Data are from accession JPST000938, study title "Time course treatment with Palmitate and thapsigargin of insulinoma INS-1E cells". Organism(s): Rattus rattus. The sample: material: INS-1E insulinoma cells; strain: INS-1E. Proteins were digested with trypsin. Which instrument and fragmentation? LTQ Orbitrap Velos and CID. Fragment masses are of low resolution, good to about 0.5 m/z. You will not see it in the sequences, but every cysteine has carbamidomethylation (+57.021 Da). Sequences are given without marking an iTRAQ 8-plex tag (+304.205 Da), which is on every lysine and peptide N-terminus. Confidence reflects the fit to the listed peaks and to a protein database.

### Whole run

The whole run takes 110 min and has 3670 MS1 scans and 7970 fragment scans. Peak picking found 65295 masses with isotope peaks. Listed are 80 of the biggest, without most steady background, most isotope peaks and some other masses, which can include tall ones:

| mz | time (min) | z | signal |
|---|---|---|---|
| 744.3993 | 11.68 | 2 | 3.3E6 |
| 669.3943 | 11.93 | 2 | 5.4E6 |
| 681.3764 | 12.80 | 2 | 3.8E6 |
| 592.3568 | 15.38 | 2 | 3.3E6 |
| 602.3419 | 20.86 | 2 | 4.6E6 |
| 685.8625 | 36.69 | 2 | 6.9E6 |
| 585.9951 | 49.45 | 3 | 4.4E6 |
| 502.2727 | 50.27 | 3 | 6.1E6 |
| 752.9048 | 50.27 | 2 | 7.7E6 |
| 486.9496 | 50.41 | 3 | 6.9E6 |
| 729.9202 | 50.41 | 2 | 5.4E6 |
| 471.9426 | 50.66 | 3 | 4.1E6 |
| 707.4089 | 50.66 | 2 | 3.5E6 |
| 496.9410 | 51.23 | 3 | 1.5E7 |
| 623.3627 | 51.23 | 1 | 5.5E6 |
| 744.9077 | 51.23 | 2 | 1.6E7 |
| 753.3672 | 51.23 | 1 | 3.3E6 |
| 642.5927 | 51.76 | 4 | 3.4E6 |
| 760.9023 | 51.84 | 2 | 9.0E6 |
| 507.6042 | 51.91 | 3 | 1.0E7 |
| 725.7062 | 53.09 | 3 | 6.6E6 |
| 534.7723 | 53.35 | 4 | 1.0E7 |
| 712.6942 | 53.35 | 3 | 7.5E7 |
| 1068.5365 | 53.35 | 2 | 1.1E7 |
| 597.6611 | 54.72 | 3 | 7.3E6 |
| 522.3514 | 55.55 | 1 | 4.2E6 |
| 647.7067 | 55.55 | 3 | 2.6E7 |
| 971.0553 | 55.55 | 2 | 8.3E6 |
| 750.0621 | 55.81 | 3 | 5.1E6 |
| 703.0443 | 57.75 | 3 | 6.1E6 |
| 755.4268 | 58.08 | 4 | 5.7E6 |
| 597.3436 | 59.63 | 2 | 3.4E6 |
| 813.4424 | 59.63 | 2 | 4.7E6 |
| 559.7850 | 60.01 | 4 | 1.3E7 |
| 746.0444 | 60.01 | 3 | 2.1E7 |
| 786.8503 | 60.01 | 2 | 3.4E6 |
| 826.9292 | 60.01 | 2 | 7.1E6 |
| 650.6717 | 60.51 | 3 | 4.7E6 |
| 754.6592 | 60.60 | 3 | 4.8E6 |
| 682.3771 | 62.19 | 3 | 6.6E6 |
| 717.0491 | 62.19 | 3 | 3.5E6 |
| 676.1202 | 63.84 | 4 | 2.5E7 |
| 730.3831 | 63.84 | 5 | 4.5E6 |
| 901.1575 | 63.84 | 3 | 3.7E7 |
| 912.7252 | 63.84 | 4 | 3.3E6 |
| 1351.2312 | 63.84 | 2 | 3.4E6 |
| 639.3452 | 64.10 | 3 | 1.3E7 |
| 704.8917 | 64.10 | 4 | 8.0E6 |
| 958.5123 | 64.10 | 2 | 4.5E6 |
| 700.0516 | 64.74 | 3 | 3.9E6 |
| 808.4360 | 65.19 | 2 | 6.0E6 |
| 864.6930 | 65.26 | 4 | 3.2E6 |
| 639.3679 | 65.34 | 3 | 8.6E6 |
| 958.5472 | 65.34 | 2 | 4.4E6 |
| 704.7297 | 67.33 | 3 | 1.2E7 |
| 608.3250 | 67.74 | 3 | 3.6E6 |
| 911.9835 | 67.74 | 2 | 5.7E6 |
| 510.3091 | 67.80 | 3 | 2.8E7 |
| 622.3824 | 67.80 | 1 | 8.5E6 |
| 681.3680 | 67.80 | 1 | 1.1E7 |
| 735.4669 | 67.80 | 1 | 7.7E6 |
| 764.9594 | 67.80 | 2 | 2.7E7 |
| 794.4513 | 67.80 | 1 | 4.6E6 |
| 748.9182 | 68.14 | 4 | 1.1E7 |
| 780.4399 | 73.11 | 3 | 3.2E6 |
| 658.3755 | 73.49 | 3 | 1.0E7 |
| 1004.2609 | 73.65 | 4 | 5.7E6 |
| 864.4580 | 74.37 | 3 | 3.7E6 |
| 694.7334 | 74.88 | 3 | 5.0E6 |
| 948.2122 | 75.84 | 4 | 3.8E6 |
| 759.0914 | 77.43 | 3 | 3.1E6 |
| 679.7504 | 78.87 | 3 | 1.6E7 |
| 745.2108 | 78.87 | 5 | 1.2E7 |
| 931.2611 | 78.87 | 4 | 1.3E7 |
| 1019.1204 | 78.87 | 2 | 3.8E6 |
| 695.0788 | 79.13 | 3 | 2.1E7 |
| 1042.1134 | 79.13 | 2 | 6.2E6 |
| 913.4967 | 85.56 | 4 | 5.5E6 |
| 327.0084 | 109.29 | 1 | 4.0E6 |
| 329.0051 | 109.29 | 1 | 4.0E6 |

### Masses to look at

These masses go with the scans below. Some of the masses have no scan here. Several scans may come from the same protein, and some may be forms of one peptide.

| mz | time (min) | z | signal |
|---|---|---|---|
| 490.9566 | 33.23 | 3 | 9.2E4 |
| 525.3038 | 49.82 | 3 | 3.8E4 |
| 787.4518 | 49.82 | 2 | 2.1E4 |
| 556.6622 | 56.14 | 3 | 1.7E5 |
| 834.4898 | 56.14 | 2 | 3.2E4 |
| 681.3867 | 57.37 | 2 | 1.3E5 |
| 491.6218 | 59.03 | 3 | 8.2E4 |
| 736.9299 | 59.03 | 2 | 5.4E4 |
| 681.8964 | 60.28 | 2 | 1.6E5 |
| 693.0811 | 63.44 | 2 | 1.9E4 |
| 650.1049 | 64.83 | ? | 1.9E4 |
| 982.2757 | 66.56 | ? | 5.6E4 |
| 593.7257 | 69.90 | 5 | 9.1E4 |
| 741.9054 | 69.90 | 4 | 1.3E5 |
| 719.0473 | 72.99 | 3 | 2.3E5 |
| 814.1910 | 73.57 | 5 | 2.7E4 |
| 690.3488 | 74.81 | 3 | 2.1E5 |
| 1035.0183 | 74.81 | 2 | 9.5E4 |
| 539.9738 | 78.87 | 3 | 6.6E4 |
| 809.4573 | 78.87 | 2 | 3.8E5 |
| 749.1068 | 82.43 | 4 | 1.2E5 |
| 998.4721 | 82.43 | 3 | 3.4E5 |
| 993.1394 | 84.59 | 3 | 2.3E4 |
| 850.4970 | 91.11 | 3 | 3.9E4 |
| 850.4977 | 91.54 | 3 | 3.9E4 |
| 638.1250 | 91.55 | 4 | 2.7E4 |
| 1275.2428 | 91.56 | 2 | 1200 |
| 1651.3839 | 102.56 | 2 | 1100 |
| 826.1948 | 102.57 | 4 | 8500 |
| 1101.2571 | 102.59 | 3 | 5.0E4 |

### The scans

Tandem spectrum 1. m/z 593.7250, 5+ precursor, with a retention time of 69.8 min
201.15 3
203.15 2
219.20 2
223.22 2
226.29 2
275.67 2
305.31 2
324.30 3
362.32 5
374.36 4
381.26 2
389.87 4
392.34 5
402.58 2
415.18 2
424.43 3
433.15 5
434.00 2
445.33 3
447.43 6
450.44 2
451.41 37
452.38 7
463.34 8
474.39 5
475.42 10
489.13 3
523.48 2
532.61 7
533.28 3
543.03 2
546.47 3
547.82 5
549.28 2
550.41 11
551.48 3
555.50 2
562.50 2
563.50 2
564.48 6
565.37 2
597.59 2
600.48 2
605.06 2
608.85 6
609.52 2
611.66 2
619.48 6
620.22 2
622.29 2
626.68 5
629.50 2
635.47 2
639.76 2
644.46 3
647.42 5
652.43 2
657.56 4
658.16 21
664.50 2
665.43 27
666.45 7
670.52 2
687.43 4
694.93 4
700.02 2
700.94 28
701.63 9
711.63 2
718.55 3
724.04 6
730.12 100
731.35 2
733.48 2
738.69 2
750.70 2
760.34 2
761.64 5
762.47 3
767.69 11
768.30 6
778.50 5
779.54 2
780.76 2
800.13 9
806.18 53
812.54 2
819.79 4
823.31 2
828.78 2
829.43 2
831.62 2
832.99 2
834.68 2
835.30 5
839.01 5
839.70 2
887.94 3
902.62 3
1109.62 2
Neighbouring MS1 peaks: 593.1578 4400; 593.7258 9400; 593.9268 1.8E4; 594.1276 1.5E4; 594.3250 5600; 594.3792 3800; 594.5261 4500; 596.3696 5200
Peptide: SASDLSEDLFKVHDFDVK
P(correct): 99%
Matched peaks: 392.34 = b1; 445.33 = b2-H2O; 451.41 = y1; 452.38 = y1 M+1; 463.34 = b2; 550.41 = y2 or b3; 658.16 = y11+++; 665.43 = b4 or y3; 700.94 = y12+++; 730.12 = y13+++; 767.69 = y14+++ or b15+++; 778.50 = b5; 779.54 = b5 M+1; 806.18 = y15+++ or b16+++; 812.54 = y4

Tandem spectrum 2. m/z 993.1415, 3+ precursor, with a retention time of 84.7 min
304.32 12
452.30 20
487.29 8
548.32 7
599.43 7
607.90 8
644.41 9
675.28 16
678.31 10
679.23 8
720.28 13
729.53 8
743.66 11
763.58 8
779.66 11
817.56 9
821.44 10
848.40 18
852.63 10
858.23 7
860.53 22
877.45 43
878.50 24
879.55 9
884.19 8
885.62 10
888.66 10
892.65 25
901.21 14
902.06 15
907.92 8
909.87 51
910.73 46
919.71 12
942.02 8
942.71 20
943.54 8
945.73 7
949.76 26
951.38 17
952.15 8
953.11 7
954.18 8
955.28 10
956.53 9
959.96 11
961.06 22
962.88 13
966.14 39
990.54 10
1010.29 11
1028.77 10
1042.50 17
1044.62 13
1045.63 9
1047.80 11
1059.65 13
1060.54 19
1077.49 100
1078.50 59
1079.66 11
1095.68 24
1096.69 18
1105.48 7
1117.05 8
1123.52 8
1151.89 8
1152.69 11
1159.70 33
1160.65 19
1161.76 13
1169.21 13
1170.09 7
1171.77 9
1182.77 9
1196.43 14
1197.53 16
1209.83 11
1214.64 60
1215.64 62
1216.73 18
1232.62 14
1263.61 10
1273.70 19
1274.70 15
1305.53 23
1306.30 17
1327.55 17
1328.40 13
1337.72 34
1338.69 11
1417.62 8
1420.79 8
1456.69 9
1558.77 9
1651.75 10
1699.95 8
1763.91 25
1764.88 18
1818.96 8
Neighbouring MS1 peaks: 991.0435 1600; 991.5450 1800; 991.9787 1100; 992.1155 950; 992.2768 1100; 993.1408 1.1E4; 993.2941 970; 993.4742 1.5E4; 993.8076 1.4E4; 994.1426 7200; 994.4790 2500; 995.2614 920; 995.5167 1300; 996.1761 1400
Peptide: FM(ox)FNIADGGFTELHSLW(ox)QNEER
P(correct): 75%
Matched peaks: 304.32 = y2; 452.30 = b1; 599.43 = b2; 607.90 = y9++; 675.28 = y5; 779.66 = y12++; 860.53 = b4; 877.45 = y6; 878.50 = y6 M+1; 909.87 = y15++; 942.02 = b14-H2O++; 951.38 = b14++; 990.54 = y7; 1044.62 = b6; 1045.63 = b6 M+1; 1059.65 = y18++ or y8-H2O; 1060.54 = y8-NH3; 1077.49 = y8; 1078.50 = y8 M+1; 1159.70 = b7; 1160.65 = b7 M+1; 1214.64 = y9; 1215.64 = b18++; 1263.61 = y21++; 1273.70 = b9; 1274.70 = b9 M+1; 1337.72 = b20++; 1420.79 = b10; 1456.69 = y11; 1763.91 = b13; 1764.88 = b13 M+1; 1818.96 = y15

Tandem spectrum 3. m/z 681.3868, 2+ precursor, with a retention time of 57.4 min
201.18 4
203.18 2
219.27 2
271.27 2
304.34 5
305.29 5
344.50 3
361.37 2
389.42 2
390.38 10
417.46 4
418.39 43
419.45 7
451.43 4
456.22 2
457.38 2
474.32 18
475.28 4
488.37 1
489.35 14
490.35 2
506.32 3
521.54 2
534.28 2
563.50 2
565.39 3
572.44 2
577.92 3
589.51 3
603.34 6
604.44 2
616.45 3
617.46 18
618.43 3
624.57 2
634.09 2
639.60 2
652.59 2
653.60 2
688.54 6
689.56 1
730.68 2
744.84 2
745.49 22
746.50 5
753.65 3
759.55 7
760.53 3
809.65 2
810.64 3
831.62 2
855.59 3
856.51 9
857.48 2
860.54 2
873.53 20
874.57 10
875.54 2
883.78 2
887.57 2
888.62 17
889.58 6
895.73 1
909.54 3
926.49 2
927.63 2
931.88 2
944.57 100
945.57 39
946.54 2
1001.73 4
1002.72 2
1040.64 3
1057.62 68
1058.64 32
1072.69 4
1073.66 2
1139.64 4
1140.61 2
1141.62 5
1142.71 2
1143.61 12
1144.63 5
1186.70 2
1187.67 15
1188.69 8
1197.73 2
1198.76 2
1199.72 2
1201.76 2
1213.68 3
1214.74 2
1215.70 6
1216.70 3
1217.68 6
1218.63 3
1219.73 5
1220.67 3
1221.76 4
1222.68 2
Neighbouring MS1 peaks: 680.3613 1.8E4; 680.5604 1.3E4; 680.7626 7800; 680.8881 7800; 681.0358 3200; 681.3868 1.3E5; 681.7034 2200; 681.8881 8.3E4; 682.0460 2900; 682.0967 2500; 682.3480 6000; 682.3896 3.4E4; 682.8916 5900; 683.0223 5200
Peptide: IAQAAELADR
P(correct): 99%
Matched peaks: 390.38 = a1; 418.39 = b1; 419.45 = b1 M+1; 457.38 = y4-NH3; 474.32 = y4; 475.28 = y4 M+1; 489.35 = b2; 490.35 = b2 M+1; 589.51 = a3; 603.34 = y5; 604.44 = y5 M+1; 617.46 = b3; 618.43 = b3 M+1; 688.54 = b4; 689.56 = b4 M+1; 745.49 = y7; 746.50 = y7 M+1; 759.55 = b5; 760.53 = b5 M+1; 855.59 = y8-H2O; 856.51 = y8-NH3; 857.48 = y8-NH3 M+1; 873.53 = y8; 874.57 = y8 M+1; 888.62 = b6; 889.58 = b6 M+1; 926.49 = y9-H2O; 944.57 = y9; 945.57 = y9 M+1; 1001.73 = b7; 1002.72 = b7 M+1; 1072.69 = b8; 1073.66 = b8 M+1; 1187.67 = b9; 1188.69 = b9 M+1

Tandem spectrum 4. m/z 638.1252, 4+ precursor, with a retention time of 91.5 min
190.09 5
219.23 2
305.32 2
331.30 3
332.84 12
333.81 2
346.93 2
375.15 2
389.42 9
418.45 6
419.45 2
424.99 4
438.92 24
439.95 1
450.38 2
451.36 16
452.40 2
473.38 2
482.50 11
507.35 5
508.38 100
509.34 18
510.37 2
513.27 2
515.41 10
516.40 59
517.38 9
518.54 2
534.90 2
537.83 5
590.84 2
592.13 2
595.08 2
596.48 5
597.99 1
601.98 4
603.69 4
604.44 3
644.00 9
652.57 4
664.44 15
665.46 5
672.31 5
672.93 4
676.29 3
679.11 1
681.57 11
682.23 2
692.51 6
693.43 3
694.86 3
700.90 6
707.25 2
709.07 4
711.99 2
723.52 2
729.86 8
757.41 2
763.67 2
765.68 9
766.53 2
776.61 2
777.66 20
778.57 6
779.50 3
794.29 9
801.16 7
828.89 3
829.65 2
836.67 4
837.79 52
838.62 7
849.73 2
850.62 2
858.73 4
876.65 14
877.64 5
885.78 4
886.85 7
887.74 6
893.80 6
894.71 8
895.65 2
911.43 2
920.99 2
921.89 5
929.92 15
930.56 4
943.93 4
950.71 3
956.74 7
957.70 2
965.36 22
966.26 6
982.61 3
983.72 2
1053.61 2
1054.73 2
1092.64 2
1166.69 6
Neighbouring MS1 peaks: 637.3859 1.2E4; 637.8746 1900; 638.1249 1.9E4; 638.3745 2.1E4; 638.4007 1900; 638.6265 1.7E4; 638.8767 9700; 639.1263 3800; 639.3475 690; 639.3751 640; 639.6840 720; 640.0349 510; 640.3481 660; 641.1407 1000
Peptide: IVM(ox)LVSENPLLADAAALGK
P(correct): 99%
Matched peaks: 332.84 = b3++; 389.42 = b4++; 438.92 = b5++; 451.36 = y1; 452.40 = y1 M+1; 482.50 = b6++; 508.38 = y2; 509.34 = y2 M+1; 664.44 = b3; 665.46 = b3 M+1; 692.51 = y4; 693.43 = y4 M+1; 709.07 = b10++; 763.67 = y5; 765.68 = b11++; 777.66 = b4; 778.57 = b4 M+1; 794.29 = y13++; 837.79 = y14++; 876.65 = b5; 877.64 = b5 M+1; 929.92 = b15++; 965.36 = b16++; 1092.64 = b7

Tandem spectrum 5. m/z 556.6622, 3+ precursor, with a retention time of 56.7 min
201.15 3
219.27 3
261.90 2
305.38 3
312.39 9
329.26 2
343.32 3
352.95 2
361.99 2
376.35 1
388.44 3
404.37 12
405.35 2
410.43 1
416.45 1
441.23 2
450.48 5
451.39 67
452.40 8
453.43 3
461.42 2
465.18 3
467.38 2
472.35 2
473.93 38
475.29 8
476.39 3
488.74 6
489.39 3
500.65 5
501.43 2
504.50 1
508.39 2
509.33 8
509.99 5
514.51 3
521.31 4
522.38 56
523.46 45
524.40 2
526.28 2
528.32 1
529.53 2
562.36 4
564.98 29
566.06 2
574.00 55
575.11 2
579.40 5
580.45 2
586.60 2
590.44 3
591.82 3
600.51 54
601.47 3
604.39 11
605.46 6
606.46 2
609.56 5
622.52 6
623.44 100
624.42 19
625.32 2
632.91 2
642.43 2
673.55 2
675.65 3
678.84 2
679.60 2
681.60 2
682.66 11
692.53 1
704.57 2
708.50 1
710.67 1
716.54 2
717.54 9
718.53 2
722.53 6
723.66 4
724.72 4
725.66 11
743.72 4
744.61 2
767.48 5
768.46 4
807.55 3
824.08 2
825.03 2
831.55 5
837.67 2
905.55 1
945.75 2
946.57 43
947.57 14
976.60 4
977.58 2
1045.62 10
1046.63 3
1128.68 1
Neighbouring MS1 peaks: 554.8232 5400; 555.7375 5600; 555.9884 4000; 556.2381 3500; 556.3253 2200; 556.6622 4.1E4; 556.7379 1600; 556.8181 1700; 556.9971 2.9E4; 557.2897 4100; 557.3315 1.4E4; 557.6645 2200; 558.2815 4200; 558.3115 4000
Peptide: VAELNDVTAK
P(correct): 99%
Matched peaks: 312.39 = y3++; 404.37 = b1; 405.35 = b1 M+1; 451.39 = y1; 452.40 = y1 M+1; 473.93 = b6++; 475.29 = b2; 522.38 = y2; 564.98 = b8-H2O++; 574.00 = b8++; 600.51 = b9-H2O++; 604.39 = b3; 609.56 = b9++; 623.44 = y3; 624.42 = y3 M+1; 717.54 = b4; 718.53 = b4 M+1; 722.53 = y4; 831.55 = b5; 837.67 = y5; 946.57 = b6; 947.57 = b6 M+1; 1045.62 = b7

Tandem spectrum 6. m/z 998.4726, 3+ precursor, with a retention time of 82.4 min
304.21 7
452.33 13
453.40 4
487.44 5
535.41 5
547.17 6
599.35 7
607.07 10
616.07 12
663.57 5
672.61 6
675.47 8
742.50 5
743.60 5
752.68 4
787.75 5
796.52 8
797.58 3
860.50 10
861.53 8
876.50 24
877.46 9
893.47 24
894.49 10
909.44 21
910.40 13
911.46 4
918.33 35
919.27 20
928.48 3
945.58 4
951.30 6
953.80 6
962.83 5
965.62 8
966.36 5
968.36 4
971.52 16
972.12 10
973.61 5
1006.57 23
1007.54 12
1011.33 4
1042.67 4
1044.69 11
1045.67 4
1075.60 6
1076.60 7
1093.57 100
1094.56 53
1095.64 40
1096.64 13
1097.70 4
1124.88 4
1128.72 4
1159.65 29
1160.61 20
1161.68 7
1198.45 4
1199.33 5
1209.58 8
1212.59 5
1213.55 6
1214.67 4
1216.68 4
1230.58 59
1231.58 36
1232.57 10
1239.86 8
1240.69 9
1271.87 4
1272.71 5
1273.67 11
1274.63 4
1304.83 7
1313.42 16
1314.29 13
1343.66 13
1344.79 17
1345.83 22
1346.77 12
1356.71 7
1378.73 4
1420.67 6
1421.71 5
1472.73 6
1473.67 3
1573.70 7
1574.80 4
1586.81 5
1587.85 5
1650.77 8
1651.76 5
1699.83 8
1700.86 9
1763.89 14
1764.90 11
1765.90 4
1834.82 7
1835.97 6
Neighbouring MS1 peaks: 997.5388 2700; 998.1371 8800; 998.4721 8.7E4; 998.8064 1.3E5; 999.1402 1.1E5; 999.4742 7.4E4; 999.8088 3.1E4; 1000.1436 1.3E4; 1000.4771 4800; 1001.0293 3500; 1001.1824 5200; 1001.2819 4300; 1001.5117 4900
Peptide: FM(ox)FNIADGGFTELHSLW(diox)QNEER
P(correct): 90%
Matched peaks: 304.21 = y2; 452.33 = b1; 453.40 = b1 M+1; 599.35 = b2; 616.07 = y9++; 675.47 = y5; 860.50 = b4; 876.50 = y6-NH3; 877.46 = y6-NH3 M+1; 893.47 = y6; 894.49 = y6 M+1; 918.33 = y15++; 945.58 = a5; 973.61 = b5; 1006.57 = y7; 1007.54 = y7 M+1; 1044.69 = b6; 1045.67 = b6 M+1; 1075.60 = y8-H2O; 1076.60 = y8-NH3; 1093.57 = y8; 1094.56 = y8 M+1; 1159.65 = b7; 1160.61 = b7 M+1; 1212.59 = y9-H2O; 1213.55 = y9-NH3; 1214.67 = y9-NH3 M+1; 1216.68 = b8; 1230.58 = y9; 1231.58 = y9 M+1; 1271.87 = y21++; 1273.67 = b9; 1274.63 = b9 M+1; 1343.66 = y10; 1345.83 = b20++; 1420.67 = b10; 1421.71 = b10 M+1; 1472.73 = y11; 1473.67 = y11 M+1; 1573.70 = y12; 1574.80 = y12 M+1; 1650.77 = b12; 1651.76 = b12 M+1; 1763.89 = b13; 1764.90 = b13 M+1; 1834.82 = y15; 1835.97 = y15 M+1

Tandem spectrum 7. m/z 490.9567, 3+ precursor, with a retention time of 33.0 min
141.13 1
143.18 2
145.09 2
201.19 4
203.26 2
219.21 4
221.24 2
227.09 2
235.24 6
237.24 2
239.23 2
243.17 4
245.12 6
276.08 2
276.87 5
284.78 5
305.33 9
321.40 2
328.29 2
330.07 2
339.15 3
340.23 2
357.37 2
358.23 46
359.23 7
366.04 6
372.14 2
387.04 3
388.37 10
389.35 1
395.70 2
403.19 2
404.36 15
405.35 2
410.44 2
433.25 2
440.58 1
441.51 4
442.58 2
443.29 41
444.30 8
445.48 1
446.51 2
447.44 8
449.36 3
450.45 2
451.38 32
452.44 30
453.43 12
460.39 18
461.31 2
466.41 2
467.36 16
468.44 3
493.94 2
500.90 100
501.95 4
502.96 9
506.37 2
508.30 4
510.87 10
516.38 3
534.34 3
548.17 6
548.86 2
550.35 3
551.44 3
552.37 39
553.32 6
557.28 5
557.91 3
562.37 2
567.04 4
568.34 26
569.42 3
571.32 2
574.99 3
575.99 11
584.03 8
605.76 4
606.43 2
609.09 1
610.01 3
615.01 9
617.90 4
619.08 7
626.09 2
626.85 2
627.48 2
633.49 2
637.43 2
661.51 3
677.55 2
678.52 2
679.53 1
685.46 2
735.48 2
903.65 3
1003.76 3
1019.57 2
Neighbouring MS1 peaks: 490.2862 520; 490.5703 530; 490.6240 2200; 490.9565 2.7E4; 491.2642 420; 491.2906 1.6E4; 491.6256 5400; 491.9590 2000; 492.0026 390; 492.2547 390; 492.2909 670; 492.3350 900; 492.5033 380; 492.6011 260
Peptide: none found

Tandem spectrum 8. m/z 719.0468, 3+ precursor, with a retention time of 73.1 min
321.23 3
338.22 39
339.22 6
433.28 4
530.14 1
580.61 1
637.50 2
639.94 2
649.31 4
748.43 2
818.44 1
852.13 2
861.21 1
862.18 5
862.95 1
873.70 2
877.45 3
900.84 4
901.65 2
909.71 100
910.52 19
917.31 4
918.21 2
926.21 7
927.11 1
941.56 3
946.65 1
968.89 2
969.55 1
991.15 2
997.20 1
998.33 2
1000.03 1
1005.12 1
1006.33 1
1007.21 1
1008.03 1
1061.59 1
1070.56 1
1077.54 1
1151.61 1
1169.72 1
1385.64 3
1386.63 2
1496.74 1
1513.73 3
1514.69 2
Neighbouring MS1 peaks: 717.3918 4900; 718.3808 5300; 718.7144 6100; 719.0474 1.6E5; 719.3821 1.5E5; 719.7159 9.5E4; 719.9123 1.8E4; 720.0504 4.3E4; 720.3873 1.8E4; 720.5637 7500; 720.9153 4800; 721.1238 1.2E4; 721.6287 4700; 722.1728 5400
Peptide: QSEVESIQEVLRDYR
P(correct): 99%
Matched peaks: 321.23 = y2-NH3; 338.22 = y2; 433.28 = b1; 649.31 = b3; 852.13 = b12++; 862.18 = y14++; 877.45 = b5; 909.71 = b13++; 1077.54 = b7

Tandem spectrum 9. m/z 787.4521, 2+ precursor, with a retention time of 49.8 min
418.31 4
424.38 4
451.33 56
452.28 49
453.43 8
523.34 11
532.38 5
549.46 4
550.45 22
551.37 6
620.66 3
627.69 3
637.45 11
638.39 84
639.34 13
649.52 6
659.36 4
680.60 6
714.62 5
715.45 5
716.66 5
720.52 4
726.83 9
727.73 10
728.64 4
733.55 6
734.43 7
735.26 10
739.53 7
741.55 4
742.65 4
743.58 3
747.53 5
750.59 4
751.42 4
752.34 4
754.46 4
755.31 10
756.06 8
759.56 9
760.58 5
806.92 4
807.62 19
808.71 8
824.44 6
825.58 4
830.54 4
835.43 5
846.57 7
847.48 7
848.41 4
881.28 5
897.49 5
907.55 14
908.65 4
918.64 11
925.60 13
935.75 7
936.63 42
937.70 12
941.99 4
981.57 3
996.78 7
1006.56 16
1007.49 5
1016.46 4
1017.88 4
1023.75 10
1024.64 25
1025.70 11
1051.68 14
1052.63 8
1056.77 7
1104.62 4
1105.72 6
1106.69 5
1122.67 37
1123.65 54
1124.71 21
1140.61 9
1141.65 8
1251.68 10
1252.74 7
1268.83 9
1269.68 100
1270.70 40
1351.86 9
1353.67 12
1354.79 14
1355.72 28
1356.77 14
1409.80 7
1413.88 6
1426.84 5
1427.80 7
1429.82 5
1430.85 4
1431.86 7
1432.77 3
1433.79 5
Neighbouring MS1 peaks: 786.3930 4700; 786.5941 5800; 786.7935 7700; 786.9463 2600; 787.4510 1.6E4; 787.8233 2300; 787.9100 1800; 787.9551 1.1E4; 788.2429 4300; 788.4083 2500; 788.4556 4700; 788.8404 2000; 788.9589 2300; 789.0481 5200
Peptide: FADEGTVVK
P(correct): 99%
Matched peaks: 424.38 = a1; 451.33 = y1; 523.34 = b2; 532.38 = y2-H2O; 550.45 = y2; 551.37 = y2 M+1; 638.39 = b3; 639.34 = b3 M+1; 649.52 = y3; 733.55 = y4-NH3; 750.59 = y4; 807.62 = y5; 808.71 = y5 M+1; 824.44 = b5; 897.49 = a6; 907.55 = b6-H2O; 908.65 = b6-H2O M+1; 918.64 = y6-H2O; 925.60 = b6; 936.63 = y6; 937.70 = y6 M+1; 1006.56 = b7-H2O; 1007.49 = b7-H2O M+1; 1024.64 = b7; 1025.70 = b7 M+1; 1051.68 = y7; 1052.63 = y7 M+1; 1104.62 = y8-H2O; 1122.67 = y8; 1123.65 = b8; 1124.71 = b8 M+1

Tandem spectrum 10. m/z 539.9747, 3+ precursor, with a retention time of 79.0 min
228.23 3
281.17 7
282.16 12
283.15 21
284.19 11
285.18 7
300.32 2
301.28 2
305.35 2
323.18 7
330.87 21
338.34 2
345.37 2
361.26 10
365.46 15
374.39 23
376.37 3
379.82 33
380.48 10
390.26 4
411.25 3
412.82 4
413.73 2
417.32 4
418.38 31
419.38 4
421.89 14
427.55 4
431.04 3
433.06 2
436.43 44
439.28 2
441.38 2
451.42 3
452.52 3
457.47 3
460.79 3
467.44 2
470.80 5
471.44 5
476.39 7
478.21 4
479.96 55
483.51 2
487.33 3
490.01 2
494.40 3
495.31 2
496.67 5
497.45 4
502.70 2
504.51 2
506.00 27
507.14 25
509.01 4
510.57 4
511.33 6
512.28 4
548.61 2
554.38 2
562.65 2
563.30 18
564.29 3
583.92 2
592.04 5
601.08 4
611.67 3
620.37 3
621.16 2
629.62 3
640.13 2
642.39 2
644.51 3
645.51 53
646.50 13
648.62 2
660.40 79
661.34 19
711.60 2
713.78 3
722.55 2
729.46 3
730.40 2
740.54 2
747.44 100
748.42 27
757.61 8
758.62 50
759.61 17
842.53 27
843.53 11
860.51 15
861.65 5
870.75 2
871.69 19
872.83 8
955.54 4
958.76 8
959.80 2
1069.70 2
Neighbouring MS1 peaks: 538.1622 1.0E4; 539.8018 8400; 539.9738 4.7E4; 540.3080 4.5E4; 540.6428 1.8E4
Peptide: ILNLLSPSDGER
P(correct): 99%
Matched peaks: 282.16 = y5++; 330.87 = y6++; 361.26 = y3; 365.46 = y7-H2O++; 374.39 = y7++; 379.82 = b4++; 418.38 = b1; 419.38 = b1 M+1; 421.89 = y8-H2O++; 436.43 = b5++; 476.39 = y4; 479.96 = b6++; 487.33 = y9++; 563.30 = y5; 564.29 = y5 M+1; 601.08 = y11++; 645.51 = b3; 646.50 = b3 M+1; 660.40 = y6; 661.34 = y6 M+1; 747.44 = y7; 748.42 = y7 M+1; 758.62 = b4; 759.61 = b4 M+1; 842.53 = y8-H2O; 843.53 = y8-H2O M+1; 860.51 = y8; 861.65 = y8 M+1; 871.69 = b5; 872.83 = b5 M+1; 958.76 = b6; 959.80 = b6 M+1

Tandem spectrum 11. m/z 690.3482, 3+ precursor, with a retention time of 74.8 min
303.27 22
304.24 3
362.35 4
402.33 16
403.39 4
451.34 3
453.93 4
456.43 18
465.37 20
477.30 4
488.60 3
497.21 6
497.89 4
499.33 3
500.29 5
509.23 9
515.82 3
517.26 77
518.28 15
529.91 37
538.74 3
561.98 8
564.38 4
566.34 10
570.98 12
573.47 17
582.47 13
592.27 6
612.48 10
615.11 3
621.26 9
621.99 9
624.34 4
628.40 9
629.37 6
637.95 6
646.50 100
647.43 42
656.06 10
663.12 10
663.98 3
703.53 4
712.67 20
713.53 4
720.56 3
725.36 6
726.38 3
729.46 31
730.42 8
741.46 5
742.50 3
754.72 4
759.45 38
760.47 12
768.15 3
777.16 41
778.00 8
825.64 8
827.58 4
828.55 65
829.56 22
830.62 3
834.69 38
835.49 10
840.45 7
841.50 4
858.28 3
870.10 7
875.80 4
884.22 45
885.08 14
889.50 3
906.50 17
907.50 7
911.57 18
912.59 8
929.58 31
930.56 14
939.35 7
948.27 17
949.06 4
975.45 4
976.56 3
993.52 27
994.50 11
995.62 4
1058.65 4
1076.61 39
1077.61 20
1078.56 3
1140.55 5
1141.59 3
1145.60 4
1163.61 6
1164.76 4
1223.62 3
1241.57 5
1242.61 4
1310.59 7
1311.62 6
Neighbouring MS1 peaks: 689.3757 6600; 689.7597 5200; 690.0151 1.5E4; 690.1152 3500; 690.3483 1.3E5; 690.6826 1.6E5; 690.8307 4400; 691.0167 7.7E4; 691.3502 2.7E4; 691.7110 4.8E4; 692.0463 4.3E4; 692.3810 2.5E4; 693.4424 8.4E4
Peptide: GFGYVTFSM(ox)LEDVQR
P(correct): 99%
Matched peaks: 303.27 = y2; 362.35 = b1; 402.33 = y3; 403.39 = y3 M+1; 453.93 = y7++; 465.37 = b6++; 499.33 = y4-H2O; 500.29 = y4-NH3; 509.23 = b2; 517.26 = y4; 518.28 = y4 M+1; 529.91 = b7-H2O++; 561.98 = y9-H2O++; 566.34 = b3; 570.98 = y9++; 573.47 = b8-H2O++; 582.47 = b8++; 612.48 = y10-H2O++; 621.26 = y10++; 628.40 = y5-H2O; 646.50 = y5; 647.43 = y5 M+1; 656.06 = b9++; 712.67 = b10++; 729.46 = b4; 730.42 = b4 M+1; 741.46 = y6-H2O; 759.45 = y6; 760.47 = y6 M+1; 777.16 = b11++; 825.64 = b12-H2O++; 828.55 = b5; 829.56 = b5 M+1; 834.69 = b12++; 884.22 = b13++; 889.50 = y7-NH3; 906.50 = y7; 907.50 = y7 M+1; 911.57 = b6-H2O; 912.59 = b6-H2O M+1; 929.58 = b6; 930.56 = b6 M+1; 948.27 = b14++; 993.52 = y8; 994.50 = y8 M+1; 1058.65 = b7-H2O; 1076.61 = b7; 1077.61 = b7 M+1; 1140.55 = y9; 1141.59 = y9 M+1; 1163.61 = b8; 1164.76 = b8 M+1; 1223.62 = y10-H2O; 1241.57 = y10; 1242.61 = y10 M+1

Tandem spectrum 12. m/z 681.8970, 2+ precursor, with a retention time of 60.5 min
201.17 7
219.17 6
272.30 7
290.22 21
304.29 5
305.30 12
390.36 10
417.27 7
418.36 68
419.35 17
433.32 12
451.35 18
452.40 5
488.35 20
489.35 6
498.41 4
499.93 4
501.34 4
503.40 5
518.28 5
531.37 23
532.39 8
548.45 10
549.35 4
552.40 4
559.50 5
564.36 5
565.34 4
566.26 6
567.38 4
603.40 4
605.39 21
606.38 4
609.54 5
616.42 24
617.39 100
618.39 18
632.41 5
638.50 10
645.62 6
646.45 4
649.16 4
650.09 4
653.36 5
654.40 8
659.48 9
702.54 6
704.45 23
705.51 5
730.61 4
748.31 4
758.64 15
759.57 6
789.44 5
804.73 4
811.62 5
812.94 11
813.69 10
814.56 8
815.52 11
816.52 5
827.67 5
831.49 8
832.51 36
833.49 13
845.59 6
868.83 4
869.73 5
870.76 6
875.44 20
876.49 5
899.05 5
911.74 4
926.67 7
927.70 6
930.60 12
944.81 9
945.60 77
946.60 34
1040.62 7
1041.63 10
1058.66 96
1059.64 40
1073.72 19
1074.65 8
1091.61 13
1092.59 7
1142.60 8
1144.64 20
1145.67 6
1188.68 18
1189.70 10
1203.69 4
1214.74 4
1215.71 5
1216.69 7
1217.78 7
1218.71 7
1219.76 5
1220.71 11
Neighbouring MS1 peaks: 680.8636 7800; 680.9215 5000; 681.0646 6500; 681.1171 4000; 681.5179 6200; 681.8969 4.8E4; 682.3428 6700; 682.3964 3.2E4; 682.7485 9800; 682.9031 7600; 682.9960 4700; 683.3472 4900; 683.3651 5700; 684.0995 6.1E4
Peptide: LLQVSVEDR
P(correct): 99%
Matched peaks: 272.30 = y2-H2O; 290.22 = y2; 390.36 = a1; 418.36 = b1; 501.34 = y4-NH3; 503.40 = a2; 518.28 = y4; 531.37 = b2; 532.39 = b2 M+1; 605.39 = y5; 606.38 = y5 M+1; 659.48 = b3; 704.45 = y6; 705.51 = y6 M+1; 730.61 = a4; 758.64 = b4; 759.57 = b4 M+1; 815.52 = y7-NH3; 816.52 = y7-NH3 M+1; 827.67 = b5-H2O; 832.51 = y7; 833.49 = y7 M+1; 845.59 = b5; 926.67 = b6-H2O; 944.81 = b6; 945.60 = y8; 946.60 = y8 M+1; 1073.72 = b7; 1074.65 = b7 M+1; 1188.68 = b8; 1189.70 = b8 M+1

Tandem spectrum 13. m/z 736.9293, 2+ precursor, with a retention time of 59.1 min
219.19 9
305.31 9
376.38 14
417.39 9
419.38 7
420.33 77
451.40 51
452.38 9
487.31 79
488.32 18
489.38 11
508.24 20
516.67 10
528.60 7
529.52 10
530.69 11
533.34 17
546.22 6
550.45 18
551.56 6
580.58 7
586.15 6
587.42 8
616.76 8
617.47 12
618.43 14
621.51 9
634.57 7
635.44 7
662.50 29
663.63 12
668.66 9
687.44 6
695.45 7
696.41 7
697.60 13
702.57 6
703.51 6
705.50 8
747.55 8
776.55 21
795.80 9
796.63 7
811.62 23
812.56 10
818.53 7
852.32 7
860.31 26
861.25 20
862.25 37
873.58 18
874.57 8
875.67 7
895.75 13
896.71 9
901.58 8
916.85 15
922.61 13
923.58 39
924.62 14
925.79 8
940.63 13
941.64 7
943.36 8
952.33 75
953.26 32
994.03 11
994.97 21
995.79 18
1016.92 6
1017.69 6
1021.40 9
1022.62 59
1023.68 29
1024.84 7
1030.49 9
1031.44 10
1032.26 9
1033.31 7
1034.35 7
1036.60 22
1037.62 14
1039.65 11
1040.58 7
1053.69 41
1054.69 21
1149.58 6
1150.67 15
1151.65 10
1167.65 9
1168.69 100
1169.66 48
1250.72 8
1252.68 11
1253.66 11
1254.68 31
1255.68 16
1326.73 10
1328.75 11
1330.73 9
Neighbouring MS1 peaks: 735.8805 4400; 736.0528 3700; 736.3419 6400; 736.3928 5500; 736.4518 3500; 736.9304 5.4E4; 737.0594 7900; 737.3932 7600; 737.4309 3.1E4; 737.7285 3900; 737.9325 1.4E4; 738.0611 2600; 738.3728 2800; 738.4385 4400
Peptide: DLENFVK
P(correct): 99%
Matched peaks: 420.33 = b1; 451.40 = y1; 452.38 = y1 M+1; 533.34 = b2; 550.45 = y2; 551.56 = y2 M+1; 634.57 = a3; 662.50 = b3; 663.63 = b3 M+1; 697.60 = y3; 776.55 = b4; 811.62 = y4; 812.56 = y4 M+1; 922.61 = y5-H2O; 923.58 = b5; 924.62 = b5 M+1; 940.63 = y5; 941.64 = y5 M+1; 1022.62 = b6; 1023.68 = b6 M+1; 1053.69 = y6; 1054.69 = y6 M+1

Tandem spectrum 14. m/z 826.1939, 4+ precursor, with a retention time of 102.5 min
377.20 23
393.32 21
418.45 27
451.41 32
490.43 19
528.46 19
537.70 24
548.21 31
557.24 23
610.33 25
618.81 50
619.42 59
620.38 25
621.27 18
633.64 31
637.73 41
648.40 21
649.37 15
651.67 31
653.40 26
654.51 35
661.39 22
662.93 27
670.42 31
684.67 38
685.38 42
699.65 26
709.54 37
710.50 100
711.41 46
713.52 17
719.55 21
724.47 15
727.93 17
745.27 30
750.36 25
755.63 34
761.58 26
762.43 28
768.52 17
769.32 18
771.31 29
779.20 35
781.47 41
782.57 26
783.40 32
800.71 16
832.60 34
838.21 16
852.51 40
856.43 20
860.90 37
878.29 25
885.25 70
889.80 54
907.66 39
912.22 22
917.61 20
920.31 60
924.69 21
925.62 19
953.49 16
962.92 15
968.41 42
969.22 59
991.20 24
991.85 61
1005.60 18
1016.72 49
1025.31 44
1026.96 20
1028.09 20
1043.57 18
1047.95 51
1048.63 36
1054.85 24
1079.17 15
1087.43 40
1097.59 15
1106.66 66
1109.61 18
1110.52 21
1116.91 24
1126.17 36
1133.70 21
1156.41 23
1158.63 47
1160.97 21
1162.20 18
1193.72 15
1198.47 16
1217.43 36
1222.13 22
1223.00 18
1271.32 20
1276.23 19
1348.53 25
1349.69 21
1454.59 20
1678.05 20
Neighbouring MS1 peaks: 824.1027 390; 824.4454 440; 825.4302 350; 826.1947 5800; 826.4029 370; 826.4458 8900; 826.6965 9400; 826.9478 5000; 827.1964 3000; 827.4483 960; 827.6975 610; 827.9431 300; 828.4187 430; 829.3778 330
Peptide: GQSALVGSSYISALEVGGLVGSIAAGYLSDR
P(correct): 99%
Matched peaks: 377.20 = y3; 490.43 = y4 or b2; 648.40 = b4; 653.40 = y5; 710.50 = y6; 711.41 = y6 M+1; 761.58 = b5; 781.47 = y7; 782.57 = y7 M+1; 832.60 = y17++; 852.51 = y8; 917.61 = b7; 924.69 = y19++; 962.92 = b17++; 968.41 = y20++; 991.20 = b18++; 1047.95 = b19++; 1109.61 = y11; 1116.91 = b21-H2O++; 1222.13 = y25++; 1271.32 = y26++

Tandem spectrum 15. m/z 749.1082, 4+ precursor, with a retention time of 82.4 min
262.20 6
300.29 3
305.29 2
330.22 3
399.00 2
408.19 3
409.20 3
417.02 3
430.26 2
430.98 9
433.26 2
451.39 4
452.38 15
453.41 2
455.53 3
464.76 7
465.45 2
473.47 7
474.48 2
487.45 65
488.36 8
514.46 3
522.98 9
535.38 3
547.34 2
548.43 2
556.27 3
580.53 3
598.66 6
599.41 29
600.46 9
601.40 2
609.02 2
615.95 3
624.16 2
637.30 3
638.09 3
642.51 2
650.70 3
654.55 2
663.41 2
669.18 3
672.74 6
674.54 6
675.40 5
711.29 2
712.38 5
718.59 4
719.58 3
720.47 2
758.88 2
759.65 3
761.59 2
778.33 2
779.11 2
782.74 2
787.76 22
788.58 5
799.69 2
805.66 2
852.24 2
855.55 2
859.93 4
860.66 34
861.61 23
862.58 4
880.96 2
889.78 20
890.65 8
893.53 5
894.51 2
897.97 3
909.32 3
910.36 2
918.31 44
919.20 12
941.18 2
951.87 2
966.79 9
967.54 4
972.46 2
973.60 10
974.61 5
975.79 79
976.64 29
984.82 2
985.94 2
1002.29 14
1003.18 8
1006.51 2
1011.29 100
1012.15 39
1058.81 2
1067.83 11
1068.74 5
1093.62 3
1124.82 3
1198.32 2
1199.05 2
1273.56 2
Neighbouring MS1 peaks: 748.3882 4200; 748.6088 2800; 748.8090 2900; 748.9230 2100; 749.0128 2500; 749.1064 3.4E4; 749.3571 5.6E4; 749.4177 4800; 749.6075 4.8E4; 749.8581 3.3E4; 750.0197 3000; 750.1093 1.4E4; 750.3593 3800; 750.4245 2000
Peptide: not identified

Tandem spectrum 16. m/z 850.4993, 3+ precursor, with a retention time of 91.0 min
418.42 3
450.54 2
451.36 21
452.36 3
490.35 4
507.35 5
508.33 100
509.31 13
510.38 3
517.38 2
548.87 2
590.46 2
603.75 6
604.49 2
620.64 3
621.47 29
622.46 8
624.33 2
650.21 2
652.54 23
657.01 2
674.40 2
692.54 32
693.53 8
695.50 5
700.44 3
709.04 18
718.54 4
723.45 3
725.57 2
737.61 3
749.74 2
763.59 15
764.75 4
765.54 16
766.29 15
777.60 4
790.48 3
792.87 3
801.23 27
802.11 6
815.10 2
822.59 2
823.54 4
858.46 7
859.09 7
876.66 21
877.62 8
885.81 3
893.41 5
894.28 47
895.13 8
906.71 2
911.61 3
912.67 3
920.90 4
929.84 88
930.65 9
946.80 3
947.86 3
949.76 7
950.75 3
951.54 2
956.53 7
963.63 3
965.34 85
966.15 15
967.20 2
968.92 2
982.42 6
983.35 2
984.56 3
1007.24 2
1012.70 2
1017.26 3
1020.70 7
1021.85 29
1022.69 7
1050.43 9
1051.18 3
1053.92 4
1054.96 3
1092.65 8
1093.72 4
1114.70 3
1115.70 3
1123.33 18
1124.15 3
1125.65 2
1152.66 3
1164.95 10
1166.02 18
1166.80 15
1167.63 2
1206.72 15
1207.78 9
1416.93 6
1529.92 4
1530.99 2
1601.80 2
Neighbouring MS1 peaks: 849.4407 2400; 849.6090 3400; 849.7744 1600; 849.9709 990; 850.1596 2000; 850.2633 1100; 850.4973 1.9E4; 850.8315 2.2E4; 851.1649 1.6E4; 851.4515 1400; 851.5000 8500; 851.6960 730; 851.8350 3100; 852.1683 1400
Same neutral mass as scan 4, at another charge and at about the same time. The peaks in common include that scan's b10++, b11++, b15++, b16++, y1, y2, y4 and y5.
Peptide: IVM(ox)LVSENPLLADAAALGK
P(correct): 99%
Matched peaks: 418.42 = b1; 451.36 = y1; 452.36 = y1 M+1; 490.35 = y2-H2O; 508.33 = y2; 509.31 = y2 M+1; 517.38 = b2; 621.47 = y3; 622.46 = y3 M+1; 652.54 = b9++; 692.54 = y4; 693.53 = y4 M+1; 709.04 = b10++; 763.59 = y5; 764.75 = y5 M+1; 765.54 = b11++; 777.60 = b4; 801.23 = b12++; 876.66 = b5; 877.62 = b5 M+1; 894.28 = b14++; 929.84 = b15++; 963.63 = b6; 965.34 = b16++; 1017.26 = y17++; 1020.70 = y8; 1021.85 = b17++; 1050.43 = b18++; 1092.65 = b7; 1093.72 = b7 M+1; 1206.72 = b8; 1207.78 = b8 M+1; 1416.93 = b10; 1529.92 = b11; 1530.99 = b11 M+1

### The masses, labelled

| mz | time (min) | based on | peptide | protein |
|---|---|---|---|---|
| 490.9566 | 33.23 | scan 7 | unknown | - |
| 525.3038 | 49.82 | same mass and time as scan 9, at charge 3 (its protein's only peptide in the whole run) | FADEGTVVK | Ubr7 (rests on one peptide) |
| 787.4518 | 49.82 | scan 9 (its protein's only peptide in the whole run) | FADEGTVVK | Ubr7 (rests on one peptide) |
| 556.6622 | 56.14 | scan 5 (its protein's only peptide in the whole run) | VAELNDVTAK | Rnf141 (rests on one peptide) |
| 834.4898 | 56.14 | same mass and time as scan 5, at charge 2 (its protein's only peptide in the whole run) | VAELNDVTAK | Rnf141 (rests on one peptide) |
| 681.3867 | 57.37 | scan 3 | IAQAAELADR | Macf1 |
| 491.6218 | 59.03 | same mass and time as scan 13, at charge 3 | DLENFVK | Utrn |
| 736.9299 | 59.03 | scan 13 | DLENFVK | Utrn |
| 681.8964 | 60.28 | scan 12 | LLQVSVEDR | Utrn |
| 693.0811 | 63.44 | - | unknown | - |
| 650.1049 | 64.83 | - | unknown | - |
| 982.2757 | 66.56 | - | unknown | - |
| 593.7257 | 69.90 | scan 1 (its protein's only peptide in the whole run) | SASDLSEDLFKVHDFDVK | Rtf1 (rests on one peptide) |
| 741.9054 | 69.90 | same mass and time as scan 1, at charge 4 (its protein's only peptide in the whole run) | SASDLSEDLFKVHDFDVK | Rtf1 (rests on one peptide) |
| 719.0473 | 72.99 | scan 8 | QSEVESIQEVLRDYR | Macf1 |
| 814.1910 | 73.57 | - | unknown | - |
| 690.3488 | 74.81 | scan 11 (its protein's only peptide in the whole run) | GFGYVTFSM(ox)LEDVQR | Rbm28 (rests on one peptide) |
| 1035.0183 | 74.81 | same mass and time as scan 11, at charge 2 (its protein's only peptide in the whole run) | GFGYVTFSM(ox)LEDVQR | Rbm28 (rests on one peptide) |
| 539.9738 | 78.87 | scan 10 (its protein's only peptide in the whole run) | ILNLLSPSDGER | Gtf3c3 (rests on one peptide) |
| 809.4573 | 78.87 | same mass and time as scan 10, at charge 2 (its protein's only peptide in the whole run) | ILNLLSPSDGER | Gtf3c3 (rests on one peptide) |
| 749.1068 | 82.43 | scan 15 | unknown | - |
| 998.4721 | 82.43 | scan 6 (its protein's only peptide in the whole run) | FM(ox)FNIADGGFTELHSLW(diox)QNEER | Chd4 (rests on one peptide) |
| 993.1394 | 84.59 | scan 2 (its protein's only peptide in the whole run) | FM(ox)FNIADGGFTELHSLW(ox)QNEER (uncertain) | Chd4, if the peptide is right (rests on one peptide) |
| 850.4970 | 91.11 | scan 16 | IVM(ox)LVSENPLLADAAALGK | Ankmy2 |
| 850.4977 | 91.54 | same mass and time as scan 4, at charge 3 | IVM(ox)LVSENPLLADAAALGK | Ankmy2 |
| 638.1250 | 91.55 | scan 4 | IVM(ox)LVSENPLLADAAALGK | Ankmy2 |
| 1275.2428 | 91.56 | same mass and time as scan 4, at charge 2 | IVM(ox)LVSENPLLADAAALGK | Ankmy2 |
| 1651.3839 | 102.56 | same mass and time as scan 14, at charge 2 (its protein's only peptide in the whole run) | GQSALVGSSYISALEVGGLVGSIAAGYLSDR | Slc37a4 (rests on one peptide) |
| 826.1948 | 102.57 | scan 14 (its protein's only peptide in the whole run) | GQSALVGSSYISALEVGGLVGSIAAGYLSDR | Slc37a4 (rests on one peptide) |
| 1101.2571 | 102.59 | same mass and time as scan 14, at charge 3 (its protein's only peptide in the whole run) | GQSALVGSSYISALEVGGLVGSIAAGYLSDR | Slc37a4 (rests on one peptide) |

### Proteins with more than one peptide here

- Scans 3 and 8: 2 peptides of Microtubule-actin cross-linking factor 1 (Macf1, D3ZHV2, Rattus norvegicus). These scans cover residues 1267-1281 and 3344-3353 of its 5430 residues.
- Scans 12 and 13: 2 peptides of Utrophin (Utrn, G3V7L1, Rattus norvegicus). These scans cover residues 2438-2444 and 2770-2778 of its 3419 residues.